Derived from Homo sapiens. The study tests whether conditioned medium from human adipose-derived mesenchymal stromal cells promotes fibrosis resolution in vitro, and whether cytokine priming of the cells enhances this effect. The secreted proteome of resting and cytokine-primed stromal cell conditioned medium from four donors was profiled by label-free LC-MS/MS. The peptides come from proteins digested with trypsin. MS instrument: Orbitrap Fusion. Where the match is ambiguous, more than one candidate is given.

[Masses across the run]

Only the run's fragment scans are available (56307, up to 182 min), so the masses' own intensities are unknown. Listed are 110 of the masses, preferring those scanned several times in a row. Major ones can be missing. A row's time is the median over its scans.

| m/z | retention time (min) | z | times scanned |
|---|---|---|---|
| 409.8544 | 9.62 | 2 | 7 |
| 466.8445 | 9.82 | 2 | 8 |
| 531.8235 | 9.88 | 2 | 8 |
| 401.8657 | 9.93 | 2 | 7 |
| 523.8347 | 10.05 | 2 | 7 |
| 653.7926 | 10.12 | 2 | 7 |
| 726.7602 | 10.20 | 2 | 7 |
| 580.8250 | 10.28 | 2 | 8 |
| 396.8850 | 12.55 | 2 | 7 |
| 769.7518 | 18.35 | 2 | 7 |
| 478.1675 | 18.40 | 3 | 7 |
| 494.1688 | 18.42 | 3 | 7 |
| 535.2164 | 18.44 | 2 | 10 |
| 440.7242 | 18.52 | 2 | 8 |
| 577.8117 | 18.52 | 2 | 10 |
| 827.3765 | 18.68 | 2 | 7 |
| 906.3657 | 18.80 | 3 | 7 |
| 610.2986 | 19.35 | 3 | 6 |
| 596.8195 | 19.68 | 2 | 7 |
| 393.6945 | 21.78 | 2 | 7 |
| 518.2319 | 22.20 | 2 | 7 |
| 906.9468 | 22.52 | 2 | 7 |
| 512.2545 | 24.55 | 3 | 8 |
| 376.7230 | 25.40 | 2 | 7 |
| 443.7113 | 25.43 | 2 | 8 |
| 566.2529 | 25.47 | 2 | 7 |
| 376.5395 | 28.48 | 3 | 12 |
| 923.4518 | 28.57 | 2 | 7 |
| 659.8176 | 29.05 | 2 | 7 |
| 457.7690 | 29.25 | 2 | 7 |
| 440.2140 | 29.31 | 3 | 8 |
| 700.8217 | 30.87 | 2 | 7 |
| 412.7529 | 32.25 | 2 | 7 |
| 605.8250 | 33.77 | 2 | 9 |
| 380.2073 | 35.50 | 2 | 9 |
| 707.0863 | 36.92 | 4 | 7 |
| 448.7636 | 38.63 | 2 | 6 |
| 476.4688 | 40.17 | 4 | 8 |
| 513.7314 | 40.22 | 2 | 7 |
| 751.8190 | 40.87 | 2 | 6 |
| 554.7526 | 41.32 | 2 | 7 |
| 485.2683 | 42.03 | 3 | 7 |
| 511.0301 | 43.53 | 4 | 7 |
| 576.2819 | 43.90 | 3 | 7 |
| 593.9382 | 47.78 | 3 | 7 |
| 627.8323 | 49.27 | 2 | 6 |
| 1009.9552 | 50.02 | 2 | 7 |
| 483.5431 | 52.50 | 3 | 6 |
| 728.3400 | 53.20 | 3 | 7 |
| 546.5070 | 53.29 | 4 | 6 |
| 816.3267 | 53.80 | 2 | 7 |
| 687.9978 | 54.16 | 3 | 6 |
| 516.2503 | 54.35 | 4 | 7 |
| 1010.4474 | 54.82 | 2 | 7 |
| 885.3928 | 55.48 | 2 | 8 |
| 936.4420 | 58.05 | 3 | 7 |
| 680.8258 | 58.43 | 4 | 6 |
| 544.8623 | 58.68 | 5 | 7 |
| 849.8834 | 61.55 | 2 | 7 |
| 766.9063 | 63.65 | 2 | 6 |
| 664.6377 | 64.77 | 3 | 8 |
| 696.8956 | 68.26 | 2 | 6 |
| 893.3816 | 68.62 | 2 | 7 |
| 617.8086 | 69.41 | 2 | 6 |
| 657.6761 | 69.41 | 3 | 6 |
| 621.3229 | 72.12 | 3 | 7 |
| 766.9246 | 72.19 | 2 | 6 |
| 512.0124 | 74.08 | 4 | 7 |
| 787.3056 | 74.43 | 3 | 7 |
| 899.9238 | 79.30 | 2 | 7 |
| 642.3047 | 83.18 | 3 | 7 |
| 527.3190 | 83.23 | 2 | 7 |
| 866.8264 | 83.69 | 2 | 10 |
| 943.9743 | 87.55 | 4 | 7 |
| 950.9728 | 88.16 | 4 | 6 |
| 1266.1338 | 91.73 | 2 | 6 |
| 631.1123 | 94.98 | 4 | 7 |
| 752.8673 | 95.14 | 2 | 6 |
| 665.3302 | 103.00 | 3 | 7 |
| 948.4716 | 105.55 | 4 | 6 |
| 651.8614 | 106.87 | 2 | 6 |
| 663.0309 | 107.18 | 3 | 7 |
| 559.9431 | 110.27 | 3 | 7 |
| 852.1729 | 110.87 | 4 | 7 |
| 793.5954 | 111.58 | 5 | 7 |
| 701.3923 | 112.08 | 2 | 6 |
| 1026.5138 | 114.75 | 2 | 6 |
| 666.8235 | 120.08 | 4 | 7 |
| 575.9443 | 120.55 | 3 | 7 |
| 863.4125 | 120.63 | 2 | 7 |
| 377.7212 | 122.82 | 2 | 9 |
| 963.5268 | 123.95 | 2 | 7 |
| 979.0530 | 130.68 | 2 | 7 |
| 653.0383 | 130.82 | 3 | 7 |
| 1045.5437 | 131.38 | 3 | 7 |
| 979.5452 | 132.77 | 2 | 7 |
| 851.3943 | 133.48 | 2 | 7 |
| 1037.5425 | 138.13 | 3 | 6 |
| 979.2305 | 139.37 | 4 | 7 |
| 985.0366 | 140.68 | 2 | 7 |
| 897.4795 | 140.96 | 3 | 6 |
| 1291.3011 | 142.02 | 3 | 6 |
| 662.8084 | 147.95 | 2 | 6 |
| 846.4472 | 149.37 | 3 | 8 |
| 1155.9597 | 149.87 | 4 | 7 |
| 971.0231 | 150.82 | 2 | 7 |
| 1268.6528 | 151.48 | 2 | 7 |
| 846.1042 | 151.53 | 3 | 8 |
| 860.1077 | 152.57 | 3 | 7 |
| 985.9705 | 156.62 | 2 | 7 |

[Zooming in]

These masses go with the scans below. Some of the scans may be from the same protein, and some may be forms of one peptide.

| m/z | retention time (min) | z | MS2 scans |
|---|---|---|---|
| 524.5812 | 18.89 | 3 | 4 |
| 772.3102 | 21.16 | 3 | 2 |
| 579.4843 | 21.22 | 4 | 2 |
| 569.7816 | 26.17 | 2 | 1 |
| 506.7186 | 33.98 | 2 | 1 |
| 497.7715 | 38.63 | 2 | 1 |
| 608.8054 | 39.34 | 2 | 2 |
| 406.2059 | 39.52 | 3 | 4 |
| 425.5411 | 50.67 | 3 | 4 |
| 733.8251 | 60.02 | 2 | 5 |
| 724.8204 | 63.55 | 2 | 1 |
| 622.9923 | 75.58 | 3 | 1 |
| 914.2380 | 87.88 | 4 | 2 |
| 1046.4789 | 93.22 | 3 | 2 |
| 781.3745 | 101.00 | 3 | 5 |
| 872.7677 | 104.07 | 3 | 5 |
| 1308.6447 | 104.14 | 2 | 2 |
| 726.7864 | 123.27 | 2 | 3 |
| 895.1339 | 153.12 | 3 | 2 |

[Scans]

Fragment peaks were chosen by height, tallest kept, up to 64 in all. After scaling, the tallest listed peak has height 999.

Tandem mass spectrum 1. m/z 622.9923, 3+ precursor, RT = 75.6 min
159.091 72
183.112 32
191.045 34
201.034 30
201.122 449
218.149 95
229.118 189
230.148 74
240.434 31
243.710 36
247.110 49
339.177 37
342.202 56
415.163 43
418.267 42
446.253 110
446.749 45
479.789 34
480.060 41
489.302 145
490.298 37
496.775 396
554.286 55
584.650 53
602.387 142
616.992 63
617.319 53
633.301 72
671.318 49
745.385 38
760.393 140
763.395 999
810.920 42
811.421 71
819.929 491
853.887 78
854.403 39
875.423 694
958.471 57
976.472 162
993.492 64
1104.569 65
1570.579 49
Leading candidate: DLLFRDDTKC[Carboxymethyl]LASIAK, very high, 99%
Protein: Serotransferrin (TF, Q29443, Bos taurus), a common contaminant
Peaks accounted for:
159.091 72 ?
183.112 32 ?
191.045 34 ?
201.034 30 ?
201.122 449 a2
218.149 95 y2
229.118 189 b2
230.148 74 internal-TK
240.434 31 ?
243.710 36 ?
247.110 49 ?
339.177 37 ?
342.202 56 b3
415.163 43 ?
418.267 42 y4
446.253 110 y8++
446.749 45 ?
479.789 34 ?
480.060 41 ?
489.302 145 y5
490.298 37 ?
496.775 396 y9++
554.286 55 y10++
584.650 53 y15+++
602.387 142 y6
616.992 63 precursor-H2O+++
617.319 53 precursor-NH3+++
633.301 72 b10++
671.318 49 ?
745.385 38 y7-H2O
760.393 140 b6
763.395 999 y7
810.920 42 y14-H2O++
811.421 71 y14-NH3++
819.929 491 y14++
853.887 78 ?
854.403 39 ?
875.423 694 b7
958.471 57 b8-H2O
976.472 162 b8
993.492 64 ?
1104.569 65 b9
1570.579 49 ?

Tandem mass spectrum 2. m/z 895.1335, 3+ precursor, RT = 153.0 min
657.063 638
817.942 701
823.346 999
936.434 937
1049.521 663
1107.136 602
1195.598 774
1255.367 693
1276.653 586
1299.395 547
Leading candidate: DLLLHEPYVDLVNLLLTC[Carboxymethyl]GEEVK, low, 60%
Protein: Stanniocalcin-2 (STC2, O76061), if the peptide is right
Peaks accounted for:
657.063 638 ?
817.942 701 b14++
823.346 999 y7
936.434 937 y8
1049.521 663 y9
1107.136 602 ?
1195.598 774 b10
1255.367 693 ?
1276.653 586 y11
1299.395 547 ?

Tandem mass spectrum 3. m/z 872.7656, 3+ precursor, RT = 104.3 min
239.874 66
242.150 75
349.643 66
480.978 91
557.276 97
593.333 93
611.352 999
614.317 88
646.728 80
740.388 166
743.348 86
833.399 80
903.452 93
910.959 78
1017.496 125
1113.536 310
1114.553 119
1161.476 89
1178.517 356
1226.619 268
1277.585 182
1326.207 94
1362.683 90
Leading candidate: LQGVEETNIELLVC[Carboxymethyl]NYEPPGNVK, high, 90%
Protein: Peptidase inhibitor 16 (PI16, Q6UXB8)
Peaks accounted for:
239.874 66 ?
242.150 75 b2
349.643 66 ?
480.978 91 ?
557.276 97 ?
593.333 93 ?
611.352 999 y6
614.317 88 ?
646.728 80 ?
740.388 166 y7
743.348 86 ?
833.399 80 ?
903.452 93 y8
910.959 78 ?
1017.496 125 y9
1113.536 310 b10
1114.553 119 ?
1161.476 89 y10-NH3
1178.517 356 y10
1226.619 268 b11
1277.585 182 y11
1326.207 94 ?
1362.683 90 ?

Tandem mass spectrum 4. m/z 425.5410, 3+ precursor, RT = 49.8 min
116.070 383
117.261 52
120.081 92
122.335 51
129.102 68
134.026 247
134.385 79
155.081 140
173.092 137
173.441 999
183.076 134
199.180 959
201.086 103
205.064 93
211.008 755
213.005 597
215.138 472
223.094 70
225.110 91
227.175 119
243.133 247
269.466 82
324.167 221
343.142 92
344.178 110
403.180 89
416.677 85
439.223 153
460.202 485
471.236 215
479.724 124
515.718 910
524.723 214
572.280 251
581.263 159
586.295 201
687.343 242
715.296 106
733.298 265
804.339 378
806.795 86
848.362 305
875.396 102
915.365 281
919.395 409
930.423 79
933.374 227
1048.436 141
Leading candidate: LLEAC[Carboxymethyl]TFHK[Carboxymethyl]P, moderate, 70%
Protein: Serotransferrin (TF, Q29443, Bos taurus), a common contaminant, if the peptide is right
Peaks accounted for:
116.070 383 y1
117.261 52 ?
120.081 92 imm. F
122.335 51 ?
129.102 68 ?
134.026 247 ?
134.385 79 ?
155.081 140 ?
173.092 137 internal-EA-CO
173.441 999 ?
183.076 134 internal-EA-H2O
199.180 959 a2
201.086 103 internal-EA
205.064 93 ?
211.008 755 ?
213.005 597 ?
215.138 472 internal-LE-CO
223.094 70 ?
225.110 91 ?
227.175 119 b2
243.133 247 internal-LE
269.466 82 ?
324.167 221 internal-HK[Carboxymethyl]
343.142 92 ?
344.178 110 y5++
403.180 89 ?
416.677 85 ?
439.223 153 y3
460.202 485 y7++
471.236 215 internal-FHK[Carboxymethyl]
479.724 124 ?
515.718 910 y8-H2O++
524.723 214 y8++
572.280 251 internal-TFHK[Carboxymethyl]
581.263 159 y9++
586.295 201 y4
687.343 242 y5
715.296 106 ?
733.298 265 ?
804.339 378 ?
806.795 86 ?
848.362 305 y6
875.396 102 ?
915.365 281 ?
919.395 409 y7
930.423 79 ?
933.374 227 ?
1048.436 141 y8

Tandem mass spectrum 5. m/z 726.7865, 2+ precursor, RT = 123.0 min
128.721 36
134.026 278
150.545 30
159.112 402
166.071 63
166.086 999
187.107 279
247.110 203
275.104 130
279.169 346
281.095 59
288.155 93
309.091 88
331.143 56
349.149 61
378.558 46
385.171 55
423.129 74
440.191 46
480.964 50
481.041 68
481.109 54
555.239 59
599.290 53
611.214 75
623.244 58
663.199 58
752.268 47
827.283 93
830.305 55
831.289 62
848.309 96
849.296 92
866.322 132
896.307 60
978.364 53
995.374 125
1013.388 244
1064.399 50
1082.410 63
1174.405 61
Leading candidate: SVTDC[Carboxymethyl]TSNFC[Carboxymethyl]LF, very high, 99%
Protein: Serotransferrin (TF, Q29443, Bos taurus), a common contaminant
Peaks accounted for:
128.721 36 ?
134.026 278 ?
150.545 30 ?
159.112 402 a2
166.071 63 ?
166.086 999 y1
187.107 279 b2
247.110 203 internal-C[Carboxymethyl]L-CO
275.104 130 internal-C[Carboxymethyl]L
279.169 346 y2
281.095 59 internal-FC[Carboxymethyl]-CO
288.155 93 b3
309.091 88 internal-FC[Carboxymethyl]
331.143 56 ?
349.149 61 internal-SNF
378.558 46 ?
385.171 55 b4-H2O
423.129 74 ?
440.191 46 y3
480.964 50 ?
481.041 68 ?
481.109 54 ?
555.239 59 ?
599.290 53 ?
611.214 75 ?
623.244 58 ?
663.199 58 ?
752.268 47 b7
827.283 93 ?
830.305 55 ?
831.289 62 ?
848.309 96 b8-H2O
849.296 92 b8-NH3
866.322 132 b8
896.307 60 ?
978.364 53 ?
995.374 125 b9-H2O
1013.388 244 b9
1064.399 50 ?
1082.410 63 ?
1174.405 61 b10

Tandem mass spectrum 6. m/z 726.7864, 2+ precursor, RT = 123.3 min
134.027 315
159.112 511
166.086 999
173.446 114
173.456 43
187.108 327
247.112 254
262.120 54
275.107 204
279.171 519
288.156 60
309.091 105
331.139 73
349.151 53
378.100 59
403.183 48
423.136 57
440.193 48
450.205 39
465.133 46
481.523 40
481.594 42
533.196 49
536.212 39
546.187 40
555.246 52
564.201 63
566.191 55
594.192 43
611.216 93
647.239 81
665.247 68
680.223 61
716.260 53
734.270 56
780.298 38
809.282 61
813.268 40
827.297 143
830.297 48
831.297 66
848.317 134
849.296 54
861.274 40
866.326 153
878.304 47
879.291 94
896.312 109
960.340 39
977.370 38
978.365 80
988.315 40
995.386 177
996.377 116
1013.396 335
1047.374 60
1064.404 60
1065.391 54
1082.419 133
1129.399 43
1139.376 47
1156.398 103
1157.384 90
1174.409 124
Same precursor as scan 5 and at about the same time. Recurring here: scan 5's b2, b3, b8, b9, b10, y1, y2 and y3.
Leading candidate: SVTDC[Carboxymethyl]TSNFC[Carboxymethyl]LF, very high, 99%
Protein: Serotransferrin (TF, Q29443, Bos taurus), a common contaminant
Peaks accounted for:
134.027 315 ?
159.112 511 a2
166.086 999 y1
173.446 114 ?
173.456 43 ?
187.108 327 b2
247.112 254 internal-C[Carboxymethyl]L-CO
262.120 54 internal-NF
275.107 204 internal-C[Carboxymethyl]L
279.171 519 y2
288.156 60 b3
309.091 105 internal-FC[Carboxymethyl]
331.139 73 internal-SNF-H2O
349.151 53 internal-SNF
378.100 59 internal-TDC[Carboxymethyl]
403.183 48 b4
423.136 57 internal-NFC[Carboxymethyl]
440.193 48 y3
450.205 39 ?
465.133 46 internal-DC[Carboxymethyl]TS
481.523 40 ?
481.594 42 ?
533.196 49 ?
536.212 39 ?
546.187 40 b5-H2O
555.246 52 ?
564.201 63 b5
566.191 55 ?
594.192 43 ?
611.216 93 ?
647.239 81 b6-H2O
665.247 68 b6
680.223 61 ?
716.260 53 ?
734.270 56 b7-H2O
780.298 38 ?
809.282 61 ?
813.268 40 ?
827.297 143 ?
830.297 48 ?
831.297 66 ?
848.317 134 b8-H2O
849.296 54 b8-NH3
861.274 40 ?
866.326 153 b8
878.304 47 ?
879.291 94 ?
896.312 109 ?
960.340 39 ?
977.370 38 ?
978.365 80 ?
988.315 40 ?
995.386 177 b9-H2O
996.377 116 b9-NH3
1013.396 335 b9
1047.374 60 ?
1064.404 60 ?
1065.391 54 ?
1082.419 133 ?
1129.399 43 ?
1139.376 47 ?
1156.398 103 b10-H2O
1157.384 90 b10-NH3
1174.409 124 b10

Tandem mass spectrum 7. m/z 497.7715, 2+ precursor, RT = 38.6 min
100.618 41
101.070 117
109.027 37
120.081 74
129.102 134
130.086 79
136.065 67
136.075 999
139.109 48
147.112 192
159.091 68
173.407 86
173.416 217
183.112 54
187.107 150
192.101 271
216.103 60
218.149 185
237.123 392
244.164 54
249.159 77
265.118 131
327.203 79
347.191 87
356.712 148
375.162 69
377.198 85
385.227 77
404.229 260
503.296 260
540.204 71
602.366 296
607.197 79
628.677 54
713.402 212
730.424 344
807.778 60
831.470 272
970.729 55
Leading candidate: YTQVVWAK, very high, 99%
Protein: Peptidase inhibitor 16 (PI16, Q6UXB8)
Peaks accounted for:
100.618 41 ?
101.070 117 imm. Q
109.027 37 ?
120.081 74 ?
129.102 134 y1-H2O
130.086 79 y1-NH3
136.065 67 ?
136.075 999 imm. Y
139.109 48 ?
147.112 192 y1
159.091 68 imm. W
173.407 86 ?
173.416 217 ?
183.112 54 ?
187.107 150 ?
192.101 271 ?
216.103 60 ?
218.149 185 y2
237.123 392 a2
244.164 54 ?
249.159 77 ?
265.118 131 b2
327.203 79 internal-QVV
347.191 87 ?
356.712 148 ?
375.162 69 b3-H2O
377.198 85 ?
385.227 77 ?
404.229 260 y3
503.296 260 y4
540.204 71 ?
602.366 296 y5
607.197 79 ?
628.677 54 ?
713.402 212 y6-NH3
730.424 344 y6
807.778 60 ?
831.470 272 y7
970.729 55 ?

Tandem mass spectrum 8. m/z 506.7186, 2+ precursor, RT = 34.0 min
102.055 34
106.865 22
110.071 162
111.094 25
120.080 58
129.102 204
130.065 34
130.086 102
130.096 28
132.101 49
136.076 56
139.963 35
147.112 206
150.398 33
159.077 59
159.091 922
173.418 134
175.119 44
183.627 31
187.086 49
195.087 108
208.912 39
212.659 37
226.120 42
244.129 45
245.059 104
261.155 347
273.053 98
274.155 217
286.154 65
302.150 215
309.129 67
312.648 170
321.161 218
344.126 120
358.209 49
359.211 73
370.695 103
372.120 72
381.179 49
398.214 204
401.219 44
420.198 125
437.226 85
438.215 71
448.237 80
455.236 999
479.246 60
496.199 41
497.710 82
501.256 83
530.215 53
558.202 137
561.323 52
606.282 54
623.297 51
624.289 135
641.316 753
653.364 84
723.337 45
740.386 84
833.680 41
Leading candidate: [Gln->pyro-Glu]-QC[Carboxymethyl]VWGHNK, very high, 99%
Protein: Peptidase inhibitor 16 (PI16, Q6UXB8)
Peaks accounted for:
102.055 34 ?
106.865 22 ?
110.071 162 imm. H
111.094 25 ?
120.080 58 ?
129.102 204 y1-H2O
130.065 34 ?
130.086 102 y1-NH3
130.096 28 ?
132.101 49 ?
136.076 56 ?
139.963 35 ?
147.112 206 y1
150.398 33 ?
159.077 59 ?
159.091 922 imm. W
173.418 134 ?
175.119 44 ?
183.627 31 ?
187.086 49 ?
195.087 108 internal-GH
208.912 39 ?
212.659 37 ?
226.120 42 ?
244.129 45 y2-NH3
245.059 104 a2
261.155 347 y2
273.053 98 b2
274.155 217 ?
286.154 65 internal-VW
302.150 215 ?
309.129 67 internal-GHN
312.648 170 y5-NH3++
321.161 218 y5++
344.126 120 a3
358.209 49 ?
359.211 73 ?
370.695 103 y6++
372.120 72 b3
381.179 49 ?
398.214 204 y3
401.219 44 ?
420.198 125 ?
437.226 85 y4-H2O
438.215 71 y4-NH3
448.237 80 ?
455.236 999 y4
479.246 60 ?
496.199 41 ?
497.710 82 precursor-H2O++
501.256 83 ?
530.215 53 ?
558.202 137 b4
561.323 52 ?
606.282 54 ?
623.297 51 ?
624.289 135 y5-NH3
641.316 753 y5
653.364 84 ?
723.337 45 ?
740.386 84 y6
833.680 41 ?

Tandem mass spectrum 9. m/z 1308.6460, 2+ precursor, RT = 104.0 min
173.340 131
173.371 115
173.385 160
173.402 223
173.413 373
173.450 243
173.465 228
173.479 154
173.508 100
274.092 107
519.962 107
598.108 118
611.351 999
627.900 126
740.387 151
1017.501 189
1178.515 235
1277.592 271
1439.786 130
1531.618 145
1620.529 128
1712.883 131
Same neutral mass as scan 3, in a different charge state and at about the same time. Recurring here: that scan's y6, y7, y9, y10 and y11.
Leading candidate: LQGVEETNIELLVC[Carboxymethyl]NYEPPGNVK, low, 60%
Protein: Peptidase inhibitor 16 (PI16, Q6UXB8), if the peptide is right
Peaks accounted for:
173.340 131 ?
173.371 115 ?
173.385 160 ?
173.402 223 ?
173.413 373 ?
173.450 243 ?
173.465 228 ?
173.479 154 ?
173.508 100 ?
274.092 107 ?
519.962 107 ?
598.108 118 ?
611.351 999 y6
627.900 126 ?
740.387 151 y7
1017.501 189 y9
1178.515 235 y10
1277.592 271 y11
1439.786 130 ?
1531.618 145 ?
1620.529 128 ?
1712.883 131 ?

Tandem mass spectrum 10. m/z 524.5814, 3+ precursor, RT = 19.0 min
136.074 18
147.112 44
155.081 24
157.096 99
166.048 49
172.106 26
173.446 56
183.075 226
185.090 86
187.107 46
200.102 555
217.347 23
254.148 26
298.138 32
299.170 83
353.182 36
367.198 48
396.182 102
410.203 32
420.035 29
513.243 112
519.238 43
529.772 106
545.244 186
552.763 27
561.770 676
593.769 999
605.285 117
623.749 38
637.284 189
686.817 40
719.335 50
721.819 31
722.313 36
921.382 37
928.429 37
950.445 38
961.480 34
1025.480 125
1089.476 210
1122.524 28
Leading candidate: AQVSPTAS[Formyl]DMLHMR, very low, 20% or AQVSPT[Formyl]ASDMLHMR, very low, 15%
Protein: Peptidase inhibitor 16 (PI16, Q6UXB8), if the peptide is right
Peaks accounted for (best match):
136.074 18 ?
147.112 44 ?
155.081 24 ?
157.096 99 internal-SP-CO
166.048 49 ?
172.106 26 a2
173.446 56 ?
183.075 226 b2-NH3
185.090 86 internal-SP
187.107 46 internal-VS
200.102 555 b2
217.347 23 ?
254.148 26 ?
298.138 32 ?
299.170 83 b3
353.182 36 ?
367.198 48 ?
396.182 102 ?
410.203 32 ?
420.035 29 ?
513.243 112 ?
519.238 43 ?
529.772 106 ?
545.244 186 y9++
552.763 27 ?
561.770 676 ?
593.769 999 y10++
605.285 117 ?
623.749 38 ?
637.284 189 y11++
686.817 40 y12++
719.335 50 ?
721.819 31 ?
722.313 36 ?
921.382 37 ?
928.429 37 ?
950.445 38 ?
961.480 34 ?
1025.480 125 ?
1089.476 210 y9
1122.524 28 ?

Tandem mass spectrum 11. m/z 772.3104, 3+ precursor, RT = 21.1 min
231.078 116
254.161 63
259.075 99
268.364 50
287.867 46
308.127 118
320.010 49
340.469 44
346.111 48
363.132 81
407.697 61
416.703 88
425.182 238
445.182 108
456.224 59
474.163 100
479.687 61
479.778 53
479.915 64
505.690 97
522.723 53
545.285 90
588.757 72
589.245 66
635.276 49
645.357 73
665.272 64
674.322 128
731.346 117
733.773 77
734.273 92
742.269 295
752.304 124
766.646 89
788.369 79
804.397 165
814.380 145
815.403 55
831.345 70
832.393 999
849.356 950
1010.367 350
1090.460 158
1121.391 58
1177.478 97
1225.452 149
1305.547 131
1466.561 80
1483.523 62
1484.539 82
Leading candidate: RPYQEGTPC[Carboxymethyl]SQC[Carboxymethyl]PSGYHC[Carboxymethyl]K, very high, 99%
Protein: Peptidase inhibitor 16 (PI16, Q6UXB8)
Peaks accounted for:
231.078 116 internal-PC[Carboxymethyl]-CO
254.161 63 b2
259.075 99 internal-PC[Carboxymethyl]
268.364 50 ?
287.867 46 ?
308.127 118 y2
320.010 49 ?
340.469 44 ?
346.111 48 ?
363.132 81 ?
407.697 61 b7-H2O++
416.703 88 b7++
425.182 238 y7++
445.182 108 y3
456.224 59 b8-H2O++
474.163 100 internal-PC[Carboxymethyl]SQ
479.687 61 ?
479.778 53 ?
479.915 64 ?
505.690 97 y8++
522.723 53 ?
545.285 90 b4
588.757 72 ?
589.245 66 b10++
635.276 49 ?
645.357 73 ?
665.272 64 y5
674.322 128 b5
731.346 117 b6
733.773 77 b12++
734.273 92 b12++ isotope
742.269 295 y12++
752.304 124 y6
766.646 89 precursor-NH3+++
788.369 79 ?
804.397 165 a7
814.380 145 b7-H2O
815.403 55 ?
831.345 70 y7-H2O
832.393 999 b7
849.356 950 y7
1010.367 350 y8
1090.460 158 b9
1121.391 58 y9-NH3
1177.478 97 b10
1225.452 149 y10
1305.547 131 b11
1466.561 80 b12
1483.523 62 y12
1484.539 82 y12 isotope

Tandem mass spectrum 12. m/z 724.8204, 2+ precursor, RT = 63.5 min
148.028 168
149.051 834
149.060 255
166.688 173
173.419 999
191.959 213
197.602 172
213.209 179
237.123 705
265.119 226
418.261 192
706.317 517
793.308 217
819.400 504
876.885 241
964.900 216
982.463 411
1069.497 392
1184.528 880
Leading candidate: TYDSYLGDD[Dehydrated]YVR, very low, 20% or TYDSYLGD[Dehydrated]DYVR, very low, 20%
Protein: Serotransferrin (TF, Q29443, Bos taurus), a common contaminant, if the peptide is right
Peaks accounted for (best match):
148.028 168 ?
149.051 834 ?
149.060 255 ?
166.688 173 ?
173.419 999 ?
191.959 213 ?
197.602 172 ?
213.209 179 ?
237.123 705 a2
265.119 226 b2
418.261 192 ?
706.317 517 y6
793.308 217 ?
819.400 504 y7
876.885 241 ?
964.900 216 ?
982.463 411 y8
1069.497 392 y9
1184.528 880 y10

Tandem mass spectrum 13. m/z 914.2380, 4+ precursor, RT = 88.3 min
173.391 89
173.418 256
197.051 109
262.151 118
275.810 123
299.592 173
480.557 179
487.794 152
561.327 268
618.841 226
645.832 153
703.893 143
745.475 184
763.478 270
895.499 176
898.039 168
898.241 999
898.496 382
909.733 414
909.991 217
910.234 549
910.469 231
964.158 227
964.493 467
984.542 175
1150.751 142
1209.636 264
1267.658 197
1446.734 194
Leading candidate: not identified

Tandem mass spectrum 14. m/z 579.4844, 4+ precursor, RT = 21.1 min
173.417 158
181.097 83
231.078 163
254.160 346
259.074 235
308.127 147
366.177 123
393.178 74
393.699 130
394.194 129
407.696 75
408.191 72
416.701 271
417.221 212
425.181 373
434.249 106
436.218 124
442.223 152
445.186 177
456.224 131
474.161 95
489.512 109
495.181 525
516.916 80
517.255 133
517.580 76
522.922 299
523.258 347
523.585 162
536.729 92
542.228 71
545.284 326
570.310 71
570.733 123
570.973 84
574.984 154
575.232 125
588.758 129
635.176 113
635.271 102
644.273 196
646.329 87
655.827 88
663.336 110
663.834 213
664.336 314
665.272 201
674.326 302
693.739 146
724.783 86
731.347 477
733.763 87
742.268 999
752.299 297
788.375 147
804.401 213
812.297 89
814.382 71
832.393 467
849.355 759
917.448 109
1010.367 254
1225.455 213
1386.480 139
Same neutral mass as scan 11, in a different charge state and at about the same time. Recurring here: that scan's y3, y5, y6, y7, y7++, y8, y10 and y12++.
Leading candidate: RPYQEGTPC[Carboxymethyl]SQC[Carboxymethyl]PSGYHC[Carboxymethyl]K, very high, 99%
Protein: Peptidase inhibitor 16 (PI16, Q6UXB8)
Peaks accounted for:
173.417 158 ?
181.097 83 ?
231.078 163 internal-PC[Carboxymethyl]-CO
254.160 346 b2
259.074 235 internal-PC[Carboxymethyl]
308.127 147 y2
366.177 123 b6++
393.178 74 ?
393.699 130 ?
394.194 129 ?
407.696 75 b7-H2O++
408.191 72 b7-NH3++
416.701 271 b7++
417.221 212 b3
425.181 373 y7++
434.249 106 ?
436.218 124 ?
442.223 152 ?
445.186 177 y3
456.224 131 b8-H2O++
474.161 95 ?
489.512 109 ?
495.181 525 y12+++
516.916 80 ?
517.255 133 ?
517.580 76 ?
522.922 299 ?
523.258 347 ?
523.585 162 ?
536.729 92 b9-H2O++
542.228 71 ?
545.284 326 b4
570.310 71 ?
570.733 123 ?
570.973 84 ?
574.984 154 precursor-H2O++++
575.232 125 precursor-NH3++++
588.758 129 ?
635.176 113 internal-PC[Carboxymethyl]SQC[Carboxymethyl]
635.271 102 ?
644.273 196 b11-H2O++
646.329 87 a5
655.827 88 ?
663.336 110 ?
663.834 213 ?
664.336 314 ?
665.272 201 y5
674.326 302 b5
693.739 146 y11++
724.783 86 b12-H2O++
731.347 477 b6
733.763 87 y12-NH3++
742.268 999 y12++
752.299 297 y6
788.375 147 ?
804.401 213 a7
812.297 89 y14-H2O++
814.382 71 b7-H2O
832.393 467 b7
849.355 759 y7
917.448 109 ?
1010.367 254 y8
1225.455 213 y10
1386.480 139 y11

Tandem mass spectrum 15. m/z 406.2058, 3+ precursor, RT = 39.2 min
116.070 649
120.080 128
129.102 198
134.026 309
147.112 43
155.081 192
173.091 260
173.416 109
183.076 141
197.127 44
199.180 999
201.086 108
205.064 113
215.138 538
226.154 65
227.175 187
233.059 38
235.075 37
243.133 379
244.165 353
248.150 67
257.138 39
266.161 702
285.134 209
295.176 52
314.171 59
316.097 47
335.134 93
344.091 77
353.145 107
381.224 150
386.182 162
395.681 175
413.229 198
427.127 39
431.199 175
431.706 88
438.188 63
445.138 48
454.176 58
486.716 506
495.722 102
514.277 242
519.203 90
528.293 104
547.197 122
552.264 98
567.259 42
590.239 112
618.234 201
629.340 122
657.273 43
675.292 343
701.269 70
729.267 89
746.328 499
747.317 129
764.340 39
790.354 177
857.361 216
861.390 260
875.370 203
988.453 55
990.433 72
Leading candidate: LLEAC[Carboxymethyl]TFHKP, very high, 99%
Protein: Serotransferrin (TF, Q29443, Bos taurus), a common contaminant
Peaks accounted for:
116.070 649 y1
120.080 128 imm. F
129.102 198 ?
134.026 309 ?
147.112 43 ?
155.081 192 ?
173.091 260 ?
173.416 109 ?
183.076 141 ?
197.127 44 ?
199.180 999 a2
201.086 108 ?
205.064 113 ?
215.138 538 ?
226.154 65 y2-H2O
227.175 187 b2
233.059 38 ?
235.075 37 ?
243.133 379 ?
244.165 353 y2
248.150 67 ?
257.138 39 ?
266.161 702 ?
285.134 209 ?
295.176 52 ?
314.171 59 internal-LEA
316.097 47 ?
335.134 93 ?
344.091 77 ?
353.145 107 ?
381.224 150 y3
386.182 162 internal-TFH
395.681 175 y6++
413.229 198 internal-FHK
427.127 39 ?
431.199 175 y7++
431.706 88 ?
438.188 63 ?
445.138 48 ?
454.176 58 ?
486.716 506 y8-H2O++
495.722 102 y8++
514.277 242 internal-TFHK
519.203 90 ?
528.293 104 y4
547.197 122 internal-C[Carboxymethyl]TFH
552.264 98 y9++
567.259 42 ?
590.239 112 ?
618.234 201 ?
629.340 122 y5
657.273 43 ?
675.292 343 ?
701.269 70 ?
729.267 89 ?
746.328 499 ?
747.317 129 ?
764.340 39 ?
790.354 177 y6
857.361 216 ?
861.390 260 y7
875.370 203 ?
988.453 55 ?
990.433 72 y8

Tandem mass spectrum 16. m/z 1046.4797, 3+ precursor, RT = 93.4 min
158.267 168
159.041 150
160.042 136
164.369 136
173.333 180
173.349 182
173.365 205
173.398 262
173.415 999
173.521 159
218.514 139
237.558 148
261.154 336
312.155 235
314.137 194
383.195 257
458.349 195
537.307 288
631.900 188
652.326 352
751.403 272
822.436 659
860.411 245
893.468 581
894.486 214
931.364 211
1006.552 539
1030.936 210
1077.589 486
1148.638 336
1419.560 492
Leading candidate: unknown

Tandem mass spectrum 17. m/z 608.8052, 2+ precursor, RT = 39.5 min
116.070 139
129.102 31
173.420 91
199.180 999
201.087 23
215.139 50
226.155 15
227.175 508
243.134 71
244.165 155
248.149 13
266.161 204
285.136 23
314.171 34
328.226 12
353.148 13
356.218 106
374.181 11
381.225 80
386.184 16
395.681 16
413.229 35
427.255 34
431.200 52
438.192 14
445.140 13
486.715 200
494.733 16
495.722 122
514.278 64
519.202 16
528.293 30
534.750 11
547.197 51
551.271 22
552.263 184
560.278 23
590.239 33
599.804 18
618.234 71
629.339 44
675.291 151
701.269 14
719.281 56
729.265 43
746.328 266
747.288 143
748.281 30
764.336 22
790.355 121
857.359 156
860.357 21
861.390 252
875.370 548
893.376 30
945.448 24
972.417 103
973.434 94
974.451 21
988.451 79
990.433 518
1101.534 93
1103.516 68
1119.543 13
The same neutral mass as scan 15, in a different charge state and at about the same time. Recurring here: that scan's y5, y6, y6++, y7, y7++, y8, y8++ and y9++.
Leading candidate: LLEAC[Carboxymethyl]TFHKP, very high, 99%
Protein: Serotransferrin (TF, Q29443, Bos taurus), a common contaminant
Peaks accounted for:
116.070 139 y1
129.102 31 ?
173.420 91 ?
199.180 999 a2
201.087 23 internal-EA
215.139 50 internal-LE-CO
226.155 15 y2-H2O
227.175 508 b2
243.134 71 internal-LE
244.165 155 y2
248.149 13 ?
266.161 204 internal-HK
285.136 23 internal-FH
314.171 34 internal-LEA
328.226 12 a3
353.148 13 ?
356.218 106 b3
374.181 11 ?
381.225 80 y3
386.184 16 internal-TFH
395.681 16 y6++
413.229 35 internal-FHK
427.255 34 b4
431.200 52 y7++
438.192 14 ?
445.140 13 ?
486.715 200 y8-H2O++
494.733 16 ?
495.722 122 y8++
514.278 64 internal-TFHK
519.202 16 ?
528.293 30 y4
534.750 11 ?
547.197 51 internal-C[Carboxymethyl]TFH
551.271 22 b9++
552.263 184 y9++
560.278 23 ?
590.239 33 ?
599.804 18 precursor-H2O++
618.234 71 ?
629.339 44 y5
675.291 151 ?
701.269 14 ?
719.281 56 ?
729.265 43 ?
746.328 266 ?
747.288 143 ?
748.281 30 ?
764.336 22 ?
790.355 121 y6
857.359 156 ?
860.357 21 ?
861.390 252 y7
875.370 548 ?
893.376 30 ?
945.448 24 a8
972.417 103 y8-H2O
973.434 94 b8
974.451 21 ?
988.451 79 ?
990.433 518 y8
1101.534 93 b9
1103.516 68 y9
1119.543 13 ?

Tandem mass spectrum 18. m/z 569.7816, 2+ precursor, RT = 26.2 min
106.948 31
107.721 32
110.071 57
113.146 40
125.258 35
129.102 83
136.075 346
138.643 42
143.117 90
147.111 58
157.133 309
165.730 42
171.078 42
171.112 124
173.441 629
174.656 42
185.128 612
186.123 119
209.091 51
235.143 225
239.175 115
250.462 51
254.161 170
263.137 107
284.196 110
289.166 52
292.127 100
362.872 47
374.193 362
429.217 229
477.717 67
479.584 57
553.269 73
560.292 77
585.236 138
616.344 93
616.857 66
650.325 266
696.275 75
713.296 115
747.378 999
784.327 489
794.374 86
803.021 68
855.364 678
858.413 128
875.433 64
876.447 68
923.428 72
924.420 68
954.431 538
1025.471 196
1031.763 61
Leading candidate: IAVAAQNC[Carboxymethyl]YK, very high, 99%
Protein: Triosephosphate isomerase (TPI1, P60174)
Peaks accounted for:
106.948 31 ?
107.721 32 ?
110.071 57 ?
113.146 40 ?
125.258 35 ?
129.102 83 y1-H2O
136.075 346 imm. Y
138.643 42 ?
143.117 90 internal-AV-CO
147.111 58 y1
157.133 309 a2
165.730 42 ?
171.078 42 ?
171.112 124 internal-AV
173.441 629 ?
174.656 42 ?
185.128 612 b2
186.123 119 ?
209.091 51 ?
235.143 225 ?
239.175 115 ?
250.462 51 ?
254.161 170 ?
263.137 107 ?
284.196 110 b3
289.166 52 ?
292.127 100 ?
362.872 47 ?
374.193 362 ?
429.217 229 ?
477.717 67 y8++
479.584 57 ?
553.269 73 ?
560.292 77 ?
585.236 138 y4
616.344 93 ?
616.857 66 ?
650.325 266 ?
696.275 75 ?
713.296 115 y5
747.378 999 ?
784.327 489 y6
794.374 86 ?
803.021 68 ?
855.364 678 y7
858.413 128 ?
875.433 64 ?
876.447 68 ?
923.428 72 ?
924.420 68 ?
954.431 538 y8
1025.471 196 y9
1031.763 61 ?

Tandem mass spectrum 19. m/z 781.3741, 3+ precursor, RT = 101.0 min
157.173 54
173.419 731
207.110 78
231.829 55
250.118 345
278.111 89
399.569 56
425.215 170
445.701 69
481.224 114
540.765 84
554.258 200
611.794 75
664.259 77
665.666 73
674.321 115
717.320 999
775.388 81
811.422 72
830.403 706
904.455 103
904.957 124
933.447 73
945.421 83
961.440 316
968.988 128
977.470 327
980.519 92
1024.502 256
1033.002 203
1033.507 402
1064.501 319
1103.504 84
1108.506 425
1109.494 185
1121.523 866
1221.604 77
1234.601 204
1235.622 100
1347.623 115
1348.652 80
Leading candidate: not identified

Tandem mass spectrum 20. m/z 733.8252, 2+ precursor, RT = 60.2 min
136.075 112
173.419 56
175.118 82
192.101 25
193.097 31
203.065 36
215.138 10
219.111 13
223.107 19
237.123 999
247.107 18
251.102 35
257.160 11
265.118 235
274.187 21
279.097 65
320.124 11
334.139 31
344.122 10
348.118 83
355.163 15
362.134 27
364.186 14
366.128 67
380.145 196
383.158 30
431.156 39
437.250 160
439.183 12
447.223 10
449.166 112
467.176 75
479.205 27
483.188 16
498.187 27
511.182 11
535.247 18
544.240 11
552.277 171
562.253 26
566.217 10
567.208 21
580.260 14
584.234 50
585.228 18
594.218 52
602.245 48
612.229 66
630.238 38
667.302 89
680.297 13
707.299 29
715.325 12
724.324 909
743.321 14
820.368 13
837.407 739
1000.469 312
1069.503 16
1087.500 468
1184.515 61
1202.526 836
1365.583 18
Leading candidate: TYDSYLGDDYVR, very high, 99%
Protein: Serotransferrin (TF, Q29443, Bos taurus), a common contaminant
Peaks accounted for:
136.075 112 imm. Y
173.419 56 ?
175.118 82 y1
192.101 25 ?
193.097 31 ?
203.065 36 internal-DS
215.138 10 ?
219.111 13 ?
223.107 19 internal-SY-CO
237.123 999 a2
247.107 18 b2-H2O
251.102 35 internal-SY
257.160 11 y2-NH3
265.118 235 b2
274.187 21 y2
279.097 65 internal-YD
320.124 11 ?
334.139 31 ?
344.122 10 ?
348.118 83 internal-YDS-H2O
355.163 15 ?
362.134 27 b3-H2O
364.186 14 internal-SYL
366.128 67 internal-YDS
380.145 196 b3
383.158 30 ?
431.156 39 ?
437.250 160 y3
439.183 12 a4
447.223 10 ?
449.166 112 b4-H2O
467.176 75 b4
479.205 27 ?
483.188 16 ?
498.187 27 ?
511.182 11 ?
535.247 18 y4-NH3
544.240 11 ?
552.277 171 y4
562.253 26 ?
566.217 10 ?
567.208 21 ?
580.260 14 ?
584.234 50 ?
585.228 18 ?
594.218 52 ?
602.245 48 a5
612.229 66 b5-H2O
630.238 38 b5
667.302 89 y5
680.297 13 ?
707.299 29 y6-NH3
715.325 12 a6
724.324 909 y6
743.321 14 b6
820.368 13 ?
837.407 739 y7
1000.469 312 y8
1069.503 16 ?
1087.500 468 y9
1184.515 61 y10-H2O
1202.526 836 y10
1365.583 18 y11

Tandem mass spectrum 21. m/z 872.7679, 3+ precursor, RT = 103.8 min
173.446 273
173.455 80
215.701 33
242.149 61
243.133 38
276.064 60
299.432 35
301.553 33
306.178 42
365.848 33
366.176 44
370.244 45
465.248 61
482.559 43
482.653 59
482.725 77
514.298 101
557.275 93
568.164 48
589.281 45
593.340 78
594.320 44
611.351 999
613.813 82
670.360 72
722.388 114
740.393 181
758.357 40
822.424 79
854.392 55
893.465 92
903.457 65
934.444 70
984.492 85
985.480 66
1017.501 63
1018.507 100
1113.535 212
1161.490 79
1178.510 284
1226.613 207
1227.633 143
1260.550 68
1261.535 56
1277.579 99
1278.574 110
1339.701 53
Same precursor as scan 3. The peaks in common include that scan's b10, b11, y6, y7, y8, y9, y10 and y11.
Leading candidate: LQGVEETNIELLVC[Carboxymethyl]NYEPPGNVK, very high, 99%
Protein: Peptidase inhibitor 16 (PI16, Q6UXB8)
Peaks accounted for:
173.446 273 ?
173.455 80 ?
215.701 33 ?
242.149 61 b2
243.133 38 internal-IE
276.064 60 internal-C[Carboxymethyl]N
299.432 35 ?
301.553 33 ?
306.178 42 y6++
365.848 33 ?
366.176 44 internal-PPGN
370.244 45 ?
465.248 61 ?
482.559 43 ?
482.653 59 ?
482.725 77 ?
514.298 101 y5
557.275 93 ?
568.164 48 ?
589.281 45 ?
593.340 78 ?
594.320 44 y6-NH3
611.351 999 y6
613.813 82 ?
670.360 72 ?
722.388 114 y7-H2O
740.393 181 y7
758.357 40 ?
822.424 79 ?
854.392 55 b8-NH3
893.465 92 ?
903.457 65 y8
934.444 70 ?
984.492 85 b9
985.480 66 ?
1017.501 63 y9
1018.507 100 ?
1113.535 212 b10
1161.490 79 y10-NH3
1178.510 284 y10
1226.613 207 b11
1227.633 143 ?
1260.550 68 y11-NH3
1261.535 56 ?
1277.579 99 y11
1278.574 110 y11 isotope
1339.701 53 b12

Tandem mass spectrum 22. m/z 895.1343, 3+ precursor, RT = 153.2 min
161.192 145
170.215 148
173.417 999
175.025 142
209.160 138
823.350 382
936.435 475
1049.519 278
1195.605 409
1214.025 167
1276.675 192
Leading candidate: DLLLHEPYVDLVNLLLTC[Carboxymethyl]GEEVK, low, 60%
Protein: Stanniocalcin-2 (STC2, O76061), if the peptide is right
Peaks accounted for:
161.192 145 ?
170.215 148 ?
173.417 999 ?
175.025 142 ?
209.160 138 ?
823.350 382 y7
936.435 475 y8
1049.519 278 y9
1195.605 409 b10
1214.025 167 ?
1276.675 192 ?

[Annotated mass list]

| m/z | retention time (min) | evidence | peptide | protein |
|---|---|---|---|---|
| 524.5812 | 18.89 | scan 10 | AQVSPTAS[Formyl]DMLHMR (only a guess) | PI16, if the peptide is right |
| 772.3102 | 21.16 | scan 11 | RPYQEGTPC[Carboxymethyl]SQC[Carboxymethyl]PSGYHC[Carboxymethyl]K | PI16 |
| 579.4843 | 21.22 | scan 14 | RPYQEGTPC[Carboxymethyl]SQC[Carboxymethyl]PSGYHC[Carboxymethyl]K | PI16 |
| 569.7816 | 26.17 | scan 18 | IAVAAQNC[Carboxymethyl]YK | TPI1 |
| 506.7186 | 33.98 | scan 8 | [Gln->pyro-Glu]-QC[Carboxymethyl]VWGHNK | PI16 |
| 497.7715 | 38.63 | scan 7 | YTQVVWAK | PI16 |
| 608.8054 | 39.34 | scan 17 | LLEAC[Carboxymethyl]TFHKP | TF of Bos taurus, a contaminant |
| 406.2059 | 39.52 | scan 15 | LLEAC[Carboxymethyl]TFHKP | TF of Bos taurus, a contaminant |
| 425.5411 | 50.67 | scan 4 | LLEAC[Carboxymethyl]TFHK[Carboxymethyl]P (uncertain) | TF of Bos taurus, a contaminant, if the peptide is right |
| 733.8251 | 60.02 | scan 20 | TYDSYLGDDYVR | TF of Bos taurus, a contaminant |
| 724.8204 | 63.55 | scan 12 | TYDSYLGDD[Dehydrated]YVR (only a guess) | TF of Bos taurus, a contaminant, if the peptide is right |
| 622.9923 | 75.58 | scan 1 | DLLFRDDTKC[Carboxymethyl]LASIAK | TF of Bos taurus, a contaminant |
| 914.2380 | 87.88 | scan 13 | no label | - |
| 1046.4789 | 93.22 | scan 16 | no label | - |
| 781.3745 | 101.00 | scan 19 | no label | - |
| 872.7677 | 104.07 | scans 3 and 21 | LQGVEETNIELLVC[Carboxymethyl]NYEPPGNVK | PI16 |
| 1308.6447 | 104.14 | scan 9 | LQGVEETNIELLVC[Carboxymethyl]NYEPPGNVK (uncertain) | PI16, if the peptide is right |
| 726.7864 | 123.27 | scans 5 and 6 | SVTDC[Carboxymethyl]TSNFC[Carboxymethyl]LF | TF of Bos taurus, a contaminant |
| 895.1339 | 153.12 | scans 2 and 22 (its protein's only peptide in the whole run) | DLLLHEPYVDLVNLLLTC[Carboxymethyl]GEEVK (uncertain) | STC2, if the peptide is right (rests on one peptide) |

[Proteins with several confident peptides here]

- Scans 1, 5, 6, 15, 17 and 20: 4 peptides of Serotransferrin (TF, Q29443, Bos taurus), a common contaminant. These scans cover residues 637-648, 654-669, 671-682 and 695-704 of its 704 residues. Scans 4 and 12 may belong here too.
- Scans 3, 7, 8, 11, 14 and 21: 4 peptides of Peptidase inhibitor 16 (PI16, Q6UXB8). These scans cover residues 73-80, 129-136, 150-172 and 175-193 of its 463 residues. Scans 9 and 10 may belong here too.